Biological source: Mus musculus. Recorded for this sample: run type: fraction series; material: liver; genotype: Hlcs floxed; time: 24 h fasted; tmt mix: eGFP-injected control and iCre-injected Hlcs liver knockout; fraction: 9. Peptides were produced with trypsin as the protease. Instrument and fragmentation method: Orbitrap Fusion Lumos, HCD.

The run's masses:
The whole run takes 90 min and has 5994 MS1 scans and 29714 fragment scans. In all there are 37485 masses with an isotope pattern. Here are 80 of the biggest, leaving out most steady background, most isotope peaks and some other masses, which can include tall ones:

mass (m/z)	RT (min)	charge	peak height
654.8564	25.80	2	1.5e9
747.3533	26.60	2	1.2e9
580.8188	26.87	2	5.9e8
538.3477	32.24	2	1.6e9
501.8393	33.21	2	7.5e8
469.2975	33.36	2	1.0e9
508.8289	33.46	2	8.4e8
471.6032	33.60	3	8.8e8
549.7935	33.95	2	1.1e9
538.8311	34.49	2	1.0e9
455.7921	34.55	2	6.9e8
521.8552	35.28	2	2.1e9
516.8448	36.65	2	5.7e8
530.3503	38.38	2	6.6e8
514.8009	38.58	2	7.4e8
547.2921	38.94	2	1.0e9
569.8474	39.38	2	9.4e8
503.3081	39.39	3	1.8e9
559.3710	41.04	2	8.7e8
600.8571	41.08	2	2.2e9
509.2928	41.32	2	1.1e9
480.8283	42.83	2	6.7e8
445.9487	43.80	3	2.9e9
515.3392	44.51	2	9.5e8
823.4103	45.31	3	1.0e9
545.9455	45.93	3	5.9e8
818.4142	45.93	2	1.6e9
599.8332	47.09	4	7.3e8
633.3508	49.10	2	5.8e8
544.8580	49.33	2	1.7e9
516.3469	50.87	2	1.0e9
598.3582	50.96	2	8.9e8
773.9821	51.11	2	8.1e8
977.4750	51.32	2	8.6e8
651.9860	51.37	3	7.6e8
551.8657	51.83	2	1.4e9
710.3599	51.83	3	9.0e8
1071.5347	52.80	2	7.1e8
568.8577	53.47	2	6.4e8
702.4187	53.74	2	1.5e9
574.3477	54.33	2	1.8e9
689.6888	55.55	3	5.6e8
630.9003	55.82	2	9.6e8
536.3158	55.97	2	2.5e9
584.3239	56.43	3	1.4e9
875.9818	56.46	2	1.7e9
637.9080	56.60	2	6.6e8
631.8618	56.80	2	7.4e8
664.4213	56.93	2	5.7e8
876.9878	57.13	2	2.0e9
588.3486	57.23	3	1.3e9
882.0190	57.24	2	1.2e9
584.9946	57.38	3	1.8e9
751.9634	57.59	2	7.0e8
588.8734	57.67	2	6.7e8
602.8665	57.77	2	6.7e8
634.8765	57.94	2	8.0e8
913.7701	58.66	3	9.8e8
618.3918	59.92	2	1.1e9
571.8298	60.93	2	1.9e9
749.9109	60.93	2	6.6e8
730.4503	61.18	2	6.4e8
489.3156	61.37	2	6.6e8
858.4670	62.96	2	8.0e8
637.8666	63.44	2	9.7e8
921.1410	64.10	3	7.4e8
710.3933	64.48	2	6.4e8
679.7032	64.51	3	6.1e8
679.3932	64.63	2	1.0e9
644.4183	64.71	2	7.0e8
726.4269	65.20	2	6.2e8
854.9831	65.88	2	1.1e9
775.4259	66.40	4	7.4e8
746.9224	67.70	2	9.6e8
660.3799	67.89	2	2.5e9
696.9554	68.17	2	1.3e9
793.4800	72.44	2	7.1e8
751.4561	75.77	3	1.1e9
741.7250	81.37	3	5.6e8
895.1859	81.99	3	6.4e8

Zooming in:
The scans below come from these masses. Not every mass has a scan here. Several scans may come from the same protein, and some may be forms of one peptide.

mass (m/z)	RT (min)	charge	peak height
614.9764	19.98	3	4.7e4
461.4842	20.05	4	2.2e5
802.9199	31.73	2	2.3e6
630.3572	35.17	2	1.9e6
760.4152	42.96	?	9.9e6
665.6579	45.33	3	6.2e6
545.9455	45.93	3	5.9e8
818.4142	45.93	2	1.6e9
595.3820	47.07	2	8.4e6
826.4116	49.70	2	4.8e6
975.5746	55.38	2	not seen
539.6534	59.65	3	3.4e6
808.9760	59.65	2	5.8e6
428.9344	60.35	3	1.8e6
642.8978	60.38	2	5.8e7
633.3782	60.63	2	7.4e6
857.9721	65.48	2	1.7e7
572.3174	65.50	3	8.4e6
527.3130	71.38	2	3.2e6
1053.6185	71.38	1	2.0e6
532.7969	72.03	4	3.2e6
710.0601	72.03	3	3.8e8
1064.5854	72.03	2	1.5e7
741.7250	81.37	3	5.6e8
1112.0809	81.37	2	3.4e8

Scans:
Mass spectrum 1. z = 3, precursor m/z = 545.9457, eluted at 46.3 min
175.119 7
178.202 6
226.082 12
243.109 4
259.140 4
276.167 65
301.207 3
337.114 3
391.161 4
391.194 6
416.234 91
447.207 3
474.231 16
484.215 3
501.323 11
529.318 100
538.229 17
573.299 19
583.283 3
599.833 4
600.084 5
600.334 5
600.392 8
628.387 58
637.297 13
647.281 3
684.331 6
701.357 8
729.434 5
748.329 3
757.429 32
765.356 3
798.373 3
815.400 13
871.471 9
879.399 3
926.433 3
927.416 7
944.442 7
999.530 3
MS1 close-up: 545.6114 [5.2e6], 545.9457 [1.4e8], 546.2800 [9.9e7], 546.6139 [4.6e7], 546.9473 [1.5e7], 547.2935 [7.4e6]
Proposed sequence: [+229.1629]-ADIVENQVM[+15.9949]DTR
Certainty: 0.99
Alternatives: none
What each peak is: 175.119 is y1; 276.167 is y2; 391.194 is y3; 538.229 is y4; 637.297 is y5; 765.356 is y6; 879.399 is y7; 301.207 is b1; 416.234 is b2; 529.318 is b3; 628.387 is b4; 757.429 is b5; 871.471 is b6; 999.530 is b7; 259.140 is y2-NH3; 474.231 is y4-CH4SO; 573.299 is y5-CH4SO; 701.357 is y6-CH4SO; 748.329 is y6-NH3; 815.400 is y7-CH4SO; 944.442 is y8-CH4SO; 501.323 is a3; 600.392 is a4; 729.434 is a5; 243.109 is internal NQ

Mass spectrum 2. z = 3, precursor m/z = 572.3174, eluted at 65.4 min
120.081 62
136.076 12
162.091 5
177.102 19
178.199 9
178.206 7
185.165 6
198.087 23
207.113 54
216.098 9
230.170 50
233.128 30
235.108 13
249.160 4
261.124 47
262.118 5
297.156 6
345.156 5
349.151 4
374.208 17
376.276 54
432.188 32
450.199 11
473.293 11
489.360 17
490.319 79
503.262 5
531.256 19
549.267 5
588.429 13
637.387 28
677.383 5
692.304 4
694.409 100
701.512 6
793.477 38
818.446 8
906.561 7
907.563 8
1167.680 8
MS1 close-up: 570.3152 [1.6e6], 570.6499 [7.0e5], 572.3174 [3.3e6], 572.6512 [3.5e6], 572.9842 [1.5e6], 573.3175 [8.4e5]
Proposed sequence: SFNTVPYIVGFNK[+229.1629]
Certainty: 0.99
Alternatives: none
What each peak is: 376.276 is y1; 490.319 is y2; 637.387 is y3; 694.409 is y4; 793.477 is y5; 906.561 is y6; 235.108 is b2; 349.151 is b3; 450.199 is b4; 549.267 is b5; 473.293 is y2-NH3; 677.383 is y4-NH3; 432.188 is b4-H2O; 531.256 is b5-H2O; 207.113 is a2; 198.087 is internal NT-H2O; 216.098 is internal NT; 233.128 is internal PY-CO; 261.124 is internal PY; 262.118 is internal FN; 374.208 is internal PYI; 120.081 is imm(F); 136.076 is imm(Y); 230.170 is tag ion

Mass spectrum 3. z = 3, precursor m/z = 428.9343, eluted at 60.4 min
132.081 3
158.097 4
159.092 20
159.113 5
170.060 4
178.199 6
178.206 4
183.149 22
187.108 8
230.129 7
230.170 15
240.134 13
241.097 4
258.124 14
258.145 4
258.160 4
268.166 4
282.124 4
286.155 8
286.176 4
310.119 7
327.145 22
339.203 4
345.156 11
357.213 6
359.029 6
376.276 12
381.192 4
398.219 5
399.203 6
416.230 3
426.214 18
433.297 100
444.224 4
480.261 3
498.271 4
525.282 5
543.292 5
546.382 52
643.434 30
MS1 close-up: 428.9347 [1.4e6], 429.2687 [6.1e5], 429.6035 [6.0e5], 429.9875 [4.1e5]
Proposed sequence: WASVVVPLGK[+229.1629]
Certainty: 0.99
Alternatives: none
What each peak is: 376.276 is y1; 433.297 is y2; 546.382 is y3; 643.434 is y4; 258.124 is b2; 345.156 is b3; 444.224 is b4; 543.292 is b5; 327.145 is b3-H2O; 426.214 is b4-H2O; 525.282 is b5-H2O; 230.129 is a2; 416.230 is a4; 159.113 is internal SV-CO; 187.108 is internal SV; 240.134 is internal ASV-H2O; 258.145 is internal ASV; 268.166 is internal PLG; 286.176 is internal SVV; 357.213 is internal ASVV; 159.092 is imm(W); 230.170 is tag ion

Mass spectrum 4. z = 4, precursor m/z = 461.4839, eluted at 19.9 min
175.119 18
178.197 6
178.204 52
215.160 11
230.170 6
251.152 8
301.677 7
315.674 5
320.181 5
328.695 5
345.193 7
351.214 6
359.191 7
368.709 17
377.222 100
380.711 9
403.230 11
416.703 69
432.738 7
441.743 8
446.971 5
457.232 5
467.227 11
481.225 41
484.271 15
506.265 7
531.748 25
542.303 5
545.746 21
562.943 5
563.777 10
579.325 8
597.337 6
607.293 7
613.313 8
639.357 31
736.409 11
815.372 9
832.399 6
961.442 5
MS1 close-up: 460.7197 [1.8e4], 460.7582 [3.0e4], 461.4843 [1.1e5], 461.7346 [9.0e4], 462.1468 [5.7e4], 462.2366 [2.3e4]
Proposed sequence: [+229.1629]-RDESDEEPPRVER
Certainty: 0.99
Alternatives: none
What each peak is: 175.119 is y1; 403.230 is y3; 328.695 is y5^2+; 377.222 is y6^2+; 441.743 is y7^2+; 506.265 is y8^2+; 563.777 is y9^2+; 607.293 is y10^2+; 251.152 is b2^2+; 315.674 is b3^2+; 359.191 is b4^2+; 832.399 is b5; 416.703 is b5^2+; 961.442 is b6; 481.225 is b6^2+; 545.746 is b7^2+; 542.303 is y4-NH3; 639.357 is y5-NH3; 320.181 is y5-NH3^2+; 736.409 is y6-NH3; 368.709 is y6-NH3^2+; 432.738 is y7-H2O^2+; 484.271 is b2-NH3; 613.313 is b3-NH3; 815.372 is b5-NH3; 351.214 is internal PPR; 579.325 is internal PPRVE; 230.170 is tag ion

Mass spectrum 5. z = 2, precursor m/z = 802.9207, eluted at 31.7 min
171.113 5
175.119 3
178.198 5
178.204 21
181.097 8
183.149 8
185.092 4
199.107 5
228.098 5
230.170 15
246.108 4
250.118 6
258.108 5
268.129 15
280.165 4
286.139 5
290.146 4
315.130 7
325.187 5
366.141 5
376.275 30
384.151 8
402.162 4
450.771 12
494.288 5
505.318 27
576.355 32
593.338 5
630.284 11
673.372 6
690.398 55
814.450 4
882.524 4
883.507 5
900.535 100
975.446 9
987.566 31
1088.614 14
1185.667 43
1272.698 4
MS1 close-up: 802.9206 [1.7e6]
Proposed sequence: SSTGSPTSPINAEK[+229.1629]
Certainty: 0.99
Alternatives: none
What each peak is: 376.275 is y1; 505.318 is y2; 576.355 is y3; 690.398 is y4; 900.535 is y6; 987.566 is y7; 494.288 is y7^2+; 1088.614 is y8; 1185.667 is y9; 593.338 is y9^2+; 1272.698 is y10; 673.372 is y4-NH3; 882.524 is y6-H2O; 883.507 is y6-NH3; 258.108 is b3-H2O; 315.130 is b4-H2O; 402.162 is b5-H2O; 171.113 is internal PT-CO; 181.097 is internal PT-H2O; 185.092 is internal SP; 199.107 is internal PT; 228.098 is internal STG-H2O; 246.108 is internal STG; 268.129 is internal SPT-H2O; 286.139 is internal SPT; 325.187 is internal PIN; 230.170 is tag ion

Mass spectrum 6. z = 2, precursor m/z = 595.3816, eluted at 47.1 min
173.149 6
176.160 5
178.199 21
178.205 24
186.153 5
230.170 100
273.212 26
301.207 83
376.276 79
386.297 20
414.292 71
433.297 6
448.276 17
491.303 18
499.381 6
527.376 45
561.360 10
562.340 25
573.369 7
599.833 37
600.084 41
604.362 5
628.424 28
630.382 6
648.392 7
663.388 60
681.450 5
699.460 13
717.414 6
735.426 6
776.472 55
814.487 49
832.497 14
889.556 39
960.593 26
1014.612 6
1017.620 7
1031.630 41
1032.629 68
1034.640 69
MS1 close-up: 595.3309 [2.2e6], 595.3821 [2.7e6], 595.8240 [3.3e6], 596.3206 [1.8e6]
Proposed sequence: [+229.1629]-AILTADK[+229.1629]
Certainty: 0.99
Alternatives: none
What each peak is: 376.276 is y1; 491.303 is y2; 562.340 is y3; 663.388 is y4; 776.472 is y5; 889.556 is y6; 301.207 is b1; 414.292 is b2; 527.376 is b3; 628.424 is b4; 699.460 is b5; 814.487 is b6; 681.450 is b5-H2O; 273.212 is a1; 386.297 is a2; 499.381 is a3; 230.170 is tag ion

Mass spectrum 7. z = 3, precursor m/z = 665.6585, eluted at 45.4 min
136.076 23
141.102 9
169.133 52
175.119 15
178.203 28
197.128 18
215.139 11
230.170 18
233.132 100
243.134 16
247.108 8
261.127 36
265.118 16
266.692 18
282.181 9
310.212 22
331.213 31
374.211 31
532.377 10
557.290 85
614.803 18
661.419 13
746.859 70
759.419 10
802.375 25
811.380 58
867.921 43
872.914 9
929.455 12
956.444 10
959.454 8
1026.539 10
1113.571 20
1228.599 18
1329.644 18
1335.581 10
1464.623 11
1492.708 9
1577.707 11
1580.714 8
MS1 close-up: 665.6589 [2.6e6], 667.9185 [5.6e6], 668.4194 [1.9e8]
Proposed sequence: M[+15.9949]LLEYTDSSYDEK[+229.1629]R
Certainty: 0.99
Alternatives: none
What each peak is: 175.119 is y1; 532.377 is y2; 266.692 is y2^2+; 661.419 is y3; 331.213 is y3^2+; 1026.539 is y6; 1113.571 is y7; 557.290 is y7^2+; 1228.599 is y8; 614.803 is y8^2+; 1329.644 is y9; 1492.708 is y10; 746.859 is y10^2+; 811.380 is y11^2+; 867.921 is y12^2+; 261.127 is b2; 374.211 is b3; 759.419 is y4-NH3; 802.375 is y11-H2O^2+; 197.128 is b2-CH4SO; 310.212 is b3-CH4SO; 233.132 is a2; 215.139 is internal LE-CO; 243.134 is internal LE; 247.108 is internal YT-H2O; 265.118 is internal YT; 136.076 is imm(Y); 230.170 is tag ion

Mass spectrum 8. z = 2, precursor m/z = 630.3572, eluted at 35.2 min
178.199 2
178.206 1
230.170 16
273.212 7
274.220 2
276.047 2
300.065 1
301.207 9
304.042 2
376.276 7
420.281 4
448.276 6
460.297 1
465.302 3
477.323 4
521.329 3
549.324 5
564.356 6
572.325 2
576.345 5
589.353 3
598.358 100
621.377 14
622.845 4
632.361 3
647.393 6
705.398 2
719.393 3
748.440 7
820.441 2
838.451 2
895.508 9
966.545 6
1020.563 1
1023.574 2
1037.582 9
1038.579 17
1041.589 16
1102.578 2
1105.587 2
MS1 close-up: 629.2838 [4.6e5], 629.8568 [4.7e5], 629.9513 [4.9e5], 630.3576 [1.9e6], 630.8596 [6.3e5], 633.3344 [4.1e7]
Proposed sequence: [+229.1629]-AFTM[+15.9949]STK[+229.1629]
Certainty: 0.99
Alternatives: none
What each peak is: 376.276 is y1; 477.323 is y2; 564.356 is y3; 301.207 is b1; 448.276 is b2; 549.324 is b3; 460.297 is y2-NH3; 647.393 is y4-CH4SO; 748.440 is y5-CH4SO; 895.508 is y6-CH4SO; 632.361 is b4-CH4SO; 719.393 is b5-CH4SO; 820.441 is b6-CH4SO; 273.212 is a1; 420.281 is a2; 521.329 is a3; 598.358 is precursor-CH4SO^2+; 230.170 is tag ion

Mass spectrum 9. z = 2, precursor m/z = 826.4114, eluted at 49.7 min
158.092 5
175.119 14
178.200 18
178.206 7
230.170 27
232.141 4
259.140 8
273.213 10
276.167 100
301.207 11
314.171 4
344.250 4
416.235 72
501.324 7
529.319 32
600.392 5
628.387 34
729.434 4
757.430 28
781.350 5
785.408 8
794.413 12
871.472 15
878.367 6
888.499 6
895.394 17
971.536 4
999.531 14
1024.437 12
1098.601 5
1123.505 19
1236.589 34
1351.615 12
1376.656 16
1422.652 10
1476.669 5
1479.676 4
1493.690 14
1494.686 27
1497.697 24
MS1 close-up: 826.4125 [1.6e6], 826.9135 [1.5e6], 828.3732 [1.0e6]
Relative to scan 1, this peptide measures about 15.99 Da heavier. Shared peaks include scan 1's b2, b3, b4, b5, b6, b7, y1 and y2. Shifted by that mass: that scan's y6 to 781.350, y7 to 895.394.
Proposed sequence: [+229.1629]-ADIVENQVM[+31.9898]DTR
Certainty: 0.85
Alternatives: none
What each peak is: 175.119 is y1; 276.167 is y2; 781.350 is y6; 895.394 is y7; 1024.437 is y8; 1123.505 is y9; 1236.589 is y10; 1351.615 is y11; 301.207 is b1; 416.235 is b2; 529.319 is b3; 628.387 is b4; 757.430 is b5; 871.472 is b6; 999.531 is b7; 1098.601 is b8; 1376.656 is b10; 158.092 is y1-NH3; 259.140 is y2-NH3; 878.367 is y7-NH3; 273.213 is a1; 501.324 is a3; 600.392 is a4; 729.434 is a5; 971.536 is a7; 230.170 is tag ion

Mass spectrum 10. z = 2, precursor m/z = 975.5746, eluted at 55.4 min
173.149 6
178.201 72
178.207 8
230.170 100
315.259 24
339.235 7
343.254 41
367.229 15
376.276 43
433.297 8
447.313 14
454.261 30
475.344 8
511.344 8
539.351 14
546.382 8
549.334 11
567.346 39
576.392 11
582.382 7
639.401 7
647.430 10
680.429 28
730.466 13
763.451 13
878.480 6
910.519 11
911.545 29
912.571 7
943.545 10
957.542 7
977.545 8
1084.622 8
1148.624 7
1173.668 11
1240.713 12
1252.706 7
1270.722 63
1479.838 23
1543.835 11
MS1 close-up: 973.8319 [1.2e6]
Proposed sequence: [+229.1629]-HSLLPPVVDTTQGK[+229.1629]
Certainty: 0.99
Alternatives: none
What each peak is: 376.276 is y1; 433.297 is y2; 763.451 is y5; 878.480 is y6; 977.545 is y7; 1173.668 is y9; 1270.722 is y10; 367.229 is b1; 454.261 is b2; 567.346 is b3; 680.429 is b4; 1252.706 is y10-H2O; 549.334 is b3-H2O; 339.235 is a1; 539.351 is a3; 230.170 is tag ion

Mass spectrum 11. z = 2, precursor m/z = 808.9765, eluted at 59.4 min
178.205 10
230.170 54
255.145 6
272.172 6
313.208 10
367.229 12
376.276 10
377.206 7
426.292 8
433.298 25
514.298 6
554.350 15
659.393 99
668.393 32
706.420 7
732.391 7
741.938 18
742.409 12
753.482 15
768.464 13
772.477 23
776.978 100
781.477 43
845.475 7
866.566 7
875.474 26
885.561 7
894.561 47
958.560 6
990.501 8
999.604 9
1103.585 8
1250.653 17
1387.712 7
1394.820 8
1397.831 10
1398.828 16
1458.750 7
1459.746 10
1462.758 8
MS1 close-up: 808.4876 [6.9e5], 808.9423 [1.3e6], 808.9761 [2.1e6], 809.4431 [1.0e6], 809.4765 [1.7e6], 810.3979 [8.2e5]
Proposed sequence: [+229.1629]-M[+15.9949]LQNLLPEGK[+229.1629]
Certainty: 0.99
Alternatives: none
What each peak is: 376.276 is y1; 433.298 is y2; 659.393 is y4; 772.477 is y5; 885.561 is y6; 999.604 is y7; 377.206 is b1; 732.391 is b4; 845.475 is b5; 958.560 is b6; 426.292 is b2-CH4SO; 554.350 is b3-CH4SO; 668.393 is b4-CH4SO; 781.477 is b5-CH4SO; 894.561 is b6-CH4SO; 776.978 is precursor-CH4SO^2+; 230.170 is tag ion

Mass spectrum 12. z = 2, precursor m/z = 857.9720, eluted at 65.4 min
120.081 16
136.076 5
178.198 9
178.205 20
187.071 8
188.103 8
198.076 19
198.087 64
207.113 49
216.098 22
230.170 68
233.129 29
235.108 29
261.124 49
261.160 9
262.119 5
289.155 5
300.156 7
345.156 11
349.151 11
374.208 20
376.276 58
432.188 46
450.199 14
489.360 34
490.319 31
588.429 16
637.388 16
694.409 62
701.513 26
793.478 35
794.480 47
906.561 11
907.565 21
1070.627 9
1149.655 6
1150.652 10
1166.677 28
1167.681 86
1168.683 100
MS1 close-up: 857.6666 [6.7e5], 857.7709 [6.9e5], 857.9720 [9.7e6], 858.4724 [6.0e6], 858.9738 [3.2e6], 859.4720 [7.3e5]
The same neutral mass as scan 2, at another charge and at about the same time. The peaks in common include that scan's b3, b4, y1, y2, y3, y4, y5 and y6.
Proposed sequence: SFNTVPYIVGFNK[+229.1629]
Certainty: 0.99
Alternatives: none
What each peak is: 376.276 is y1; 490.319 is y2; 637.388 is y3; 694.409 is y4; 793.478 is y5; 906.561 is y6; 1166.677 is y8; 235.108 is b2; 349.151 is b3; 450.199 is b4; 1149.655 is y8-NH3; 432.188 is b4-H2O; 207.113 is a2; 374.208 is internal PYI; 120.081 is imm(F); 136.076 is imm(Y); 230.170 is tag ion

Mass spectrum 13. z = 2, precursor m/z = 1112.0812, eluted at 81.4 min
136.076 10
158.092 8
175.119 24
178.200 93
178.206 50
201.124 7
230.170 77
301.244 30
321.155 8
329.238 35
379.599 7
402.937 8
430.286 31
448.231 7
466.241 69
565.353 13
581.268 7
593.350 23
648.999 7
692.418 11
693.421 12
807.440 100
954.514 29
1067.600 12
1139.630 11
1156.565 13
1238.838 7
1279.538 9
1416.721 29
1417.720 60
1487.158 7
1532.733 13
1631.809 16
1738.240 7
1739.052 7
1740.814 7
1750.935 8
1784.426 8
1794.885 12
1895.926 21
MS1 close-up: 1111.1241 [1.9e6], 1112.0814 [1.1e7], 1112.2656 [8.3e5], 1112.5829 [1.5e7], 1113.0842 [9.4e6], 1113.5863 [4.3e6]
Proposed sequence: [+229.1629]-VTYVDFLAYDILDQYR
Certainty: 0.99
Alternatives: none
What each peak is: 175.119 is y1; 466.241 is y3; 581.268 is y4; 1156.565 is y9; 329.238 is b1; 430.286 is b2; 593.350 is b3; 692.418 is b4; 807.440 is b5; 954.514 is b6; 1067.600 is b7; 1416.721 is b10; 158.092 is y1-NH3; 321.155 is y2-NH3; 448.231 is y3-H2O; 301.244 is a1; 565.353 is a3; 136.076 is imm(Y); 230.170 is tag ion

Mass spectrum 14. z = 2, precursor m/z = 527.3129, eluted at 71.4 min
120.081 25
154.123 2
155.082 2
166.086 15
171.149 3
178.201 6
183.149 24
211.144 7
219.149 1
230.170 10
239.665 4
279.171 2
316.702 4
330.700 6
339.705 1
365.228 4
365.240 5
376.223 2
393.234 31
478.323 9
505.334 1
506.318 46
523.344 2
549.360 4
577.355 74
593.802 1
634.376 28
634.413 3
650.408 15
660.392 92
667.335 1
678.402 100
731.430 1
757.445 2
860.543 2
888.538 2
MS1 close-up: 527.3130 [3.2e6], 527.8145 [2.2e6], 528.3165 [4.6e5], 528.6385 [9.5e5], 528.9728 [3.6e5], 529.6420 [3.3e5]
Proposed sequence: [+229.1629]-YIATPIF
Certainty: 0.99
Alternatives: none
What each peak is: 166.086 is y1; 279.171 is y2; 376.223 is y3; 393.234 is b1; 506.318 is b2; 577.355 is b3; 678.402 is b4; 888.538 is b6; 660.392 is b4-H2O; 757.445 is b5-H2O; 365.240 is a1; 478.323 is a2; 549.360 is a3; 650.408 is a4; 860.543 is a6; 183.149 is internal PI-CO; 211.144 is internal PI; 120.081 is imm(F); 230.170 is tag ion

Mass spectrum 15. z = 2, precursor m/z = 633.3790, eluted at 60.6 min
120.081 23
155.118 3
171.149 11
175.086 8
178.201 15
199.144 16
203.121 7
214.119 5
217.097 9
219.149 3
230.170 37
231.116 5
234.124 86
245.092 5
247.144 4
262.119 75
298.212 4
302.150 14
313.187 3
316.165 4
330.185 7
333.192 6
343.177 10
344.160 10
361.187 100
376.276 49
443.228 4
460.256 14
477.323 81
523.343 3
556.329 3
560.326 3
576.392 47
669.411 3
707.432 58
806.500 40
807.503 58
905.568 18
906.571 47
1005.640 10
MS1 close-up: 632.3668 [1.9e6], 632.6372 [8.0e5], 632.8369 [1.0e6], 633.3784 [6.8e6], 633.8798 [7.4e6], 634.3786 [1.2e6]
Proposed sequence: NFVVVMVTK[+229.1629]
Certainty: 0.99
Alternatives: none
What each peak is: 376.276 is y1; 477.323 is y2; 576.392 is y3; 707.432 is y4; 806.500 is y5; 905.568 is y6; 262.119 is b2; 361.187 is b3; 460.256 is b4; 245.092 is b2-NH3; 343.177 is b3-H2O; 344.160 is b3-NH3; 443.228 is b4-NH3; 234.124 is a2; 333.192 is a3; 171.149 is internal VV-CO; 199.144 is internal VV; 203.121 is internal VM-CO; 219.149 is internal FV-CO; 231.116 is internal VM; 247.144 is internal FV; 298.212 is internal VVV; 330.185 is internal VVM; 120.081 is imm(F); 230.170 is tag ion

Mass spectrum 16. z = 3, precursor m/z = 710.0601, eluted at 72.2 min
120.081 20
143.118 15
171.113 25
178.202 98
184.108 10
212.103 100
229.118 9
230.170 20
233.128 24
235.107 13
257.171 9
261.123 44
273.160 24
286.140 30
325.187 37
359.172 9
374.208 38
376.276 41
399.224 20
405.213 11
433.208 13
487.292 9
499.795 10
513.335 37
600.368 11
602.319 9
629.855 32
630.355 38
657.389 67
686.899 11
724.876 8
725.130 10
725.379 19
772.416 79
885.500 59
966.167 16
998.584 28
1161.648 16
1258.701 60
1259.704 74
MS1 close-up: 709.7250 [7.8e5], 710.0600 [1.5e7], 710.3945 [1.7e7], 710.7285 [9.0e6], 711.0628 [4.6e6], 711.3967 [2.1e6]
Proposed sequence: LGLDFPNLPYLIDGSHK[+229.1629]
Certainty: 0.99
Alternatives: none
What each peak is: 376.276 is y1; 513.335 is y2; 257.171 is y2^2+; 600.368 is y3; 657.389 is y4; 772.416 is y5; 885.500 is y6; 998.584 is y7; 499.795 is y7^2+; 1161.648 is y8; 1258.701 is y9; 629.855 is y9^2+; 171.113 is b2; 399.224 is b4; 143.118 is a2; 184.108 is internal PN-CO; 212.103 is internal PN; 229.118 is internal LD; 233.128 is internal PY-CO; 261.123 is internal PY; 286.140 is internal GLD; 325.187 is internal PNL; 359.172 is internal FPN; 374.208 is internal LPY; 433.208 is internal GLDF; 487.292 is internal LPYL; 602.319 is internal PYLID; 120.081 is imm(F); 230.170 is tag ion; 630.355 is y9^2+ M+1; 1259.704 is y9 M+1

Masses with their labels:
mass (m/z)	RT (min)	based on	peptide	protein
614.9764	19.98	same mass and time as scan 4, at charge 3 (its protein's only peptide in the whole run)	[+229.1629]-RDESDEEPPRVER	Kiaa1671 (rests on one peptide)
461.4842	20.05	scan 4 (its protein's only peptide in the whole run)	[+229.1629]-RDESDEEPPRVER	Kiaa1671 (rests on one peptide)
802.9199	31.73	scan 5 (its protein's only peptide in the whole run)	SSTGSPTSPINAEK[+229.1629]	Mylk (rests on one peptide)
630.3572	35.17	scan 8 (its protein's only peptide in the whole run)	[+229.1629]-AFTM[+15.9949]STK[+229.1629]	Npc1 (rests on one peptide)
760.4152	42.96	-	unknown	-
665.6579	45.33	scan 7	M[+15.9949]LLEYTDSSYDEK[+229.1629]R	Gstm1
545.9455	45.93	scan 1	[+229.1629]-ADIVENQVM[+15.9949]DTR	Gstm1
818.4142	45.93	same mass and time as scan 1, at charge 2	[+229.1629]-ADIVENQVM[+15.9949]DTR	Gstm1
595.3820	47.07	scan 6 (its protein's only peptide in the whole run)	[+229.1629]-AILTADK[+229.1629]	Anti-HIV fusion peptide monocolonal anitbody heavy chain vFP1.01 (A0A2S0DFF8) (rests on one peptide)
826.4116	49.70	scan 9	[+229.1629]-ADIVENQVM[+31.9898]DTR	Gstm1
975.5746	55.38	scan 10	[+229.1629]-HSLLPPVVDTTQGK[+229.1629]	Ces1c
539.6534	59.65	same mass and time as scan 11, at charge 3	[+229.1629]-M[+15.9949]LQNLLPEGK[+229.1629]	Ces1c
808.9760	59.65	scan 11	[+229.1629]-M[+15.9949]LQNLLPEGK[+229.1629]	Ces1c
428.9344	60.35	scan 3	WASVVVPLGK[+229.1629]	H2-D1 (or a close relative)
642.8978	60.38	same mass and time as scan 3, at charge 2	WASVVVPLGK[+229.1629]	H2-D1 (or a close relative)
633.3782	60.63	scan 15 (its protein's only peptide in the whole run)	NFVVVMVTK[+229.1629]	Rad23a (or a close relative) (rests on one peptide)
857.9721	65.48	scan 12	SFNTVPYIVGFNK[+229.1629]	Ces1c
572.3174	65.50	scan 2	SFNTVPYIVGFNK[+229.1629]	Ces1c
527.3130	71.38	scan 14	[+229.1629]-YIATPIF	Gstm1
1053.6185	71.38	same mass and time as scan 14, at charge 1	[+229.1629]-YIATPIF	Gstm1
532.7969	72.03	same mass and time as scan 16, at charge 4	LGLDFPNLPYLIDGSHK[+229.1629]	Gstm1 (or a close relative)
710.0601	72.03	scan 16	LGLDFPNLPYLIDGSHK[+229.1629]	Gstm1 (or a close relative)
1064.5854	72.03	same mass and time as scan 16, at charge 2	LGLDFPNLPYLIDGSHK[+229.1629]	Gstm1 (or a close relative)
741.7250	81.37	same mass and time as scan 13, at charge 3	[+229.1629]-VTYVDFLAYDILDQYR	Gstm1 (or a close relative)
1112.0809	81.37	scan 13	[+229.1629]-VTYVDFLAYDILDQYR	Gstm1 (or a close relative)

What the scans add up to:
- Scans 1, 7, 9, 13, 14 and 16: 5 peptides of Glutathione S-transferase Mu 1 (Gstm1, P10649). These scans cover residues 19-32, 53-69, 97-108, 153-168 and 203-209 of its 218 residues. 2 of the peptides could also come from a close relative.
- Scans 2, 10, 11 and 12: 3 peptides of Carboxylesterase 1C (Ces1c, P23953). These scans cover residues 19-32, 328-340 and 350-359 of its 554 residues.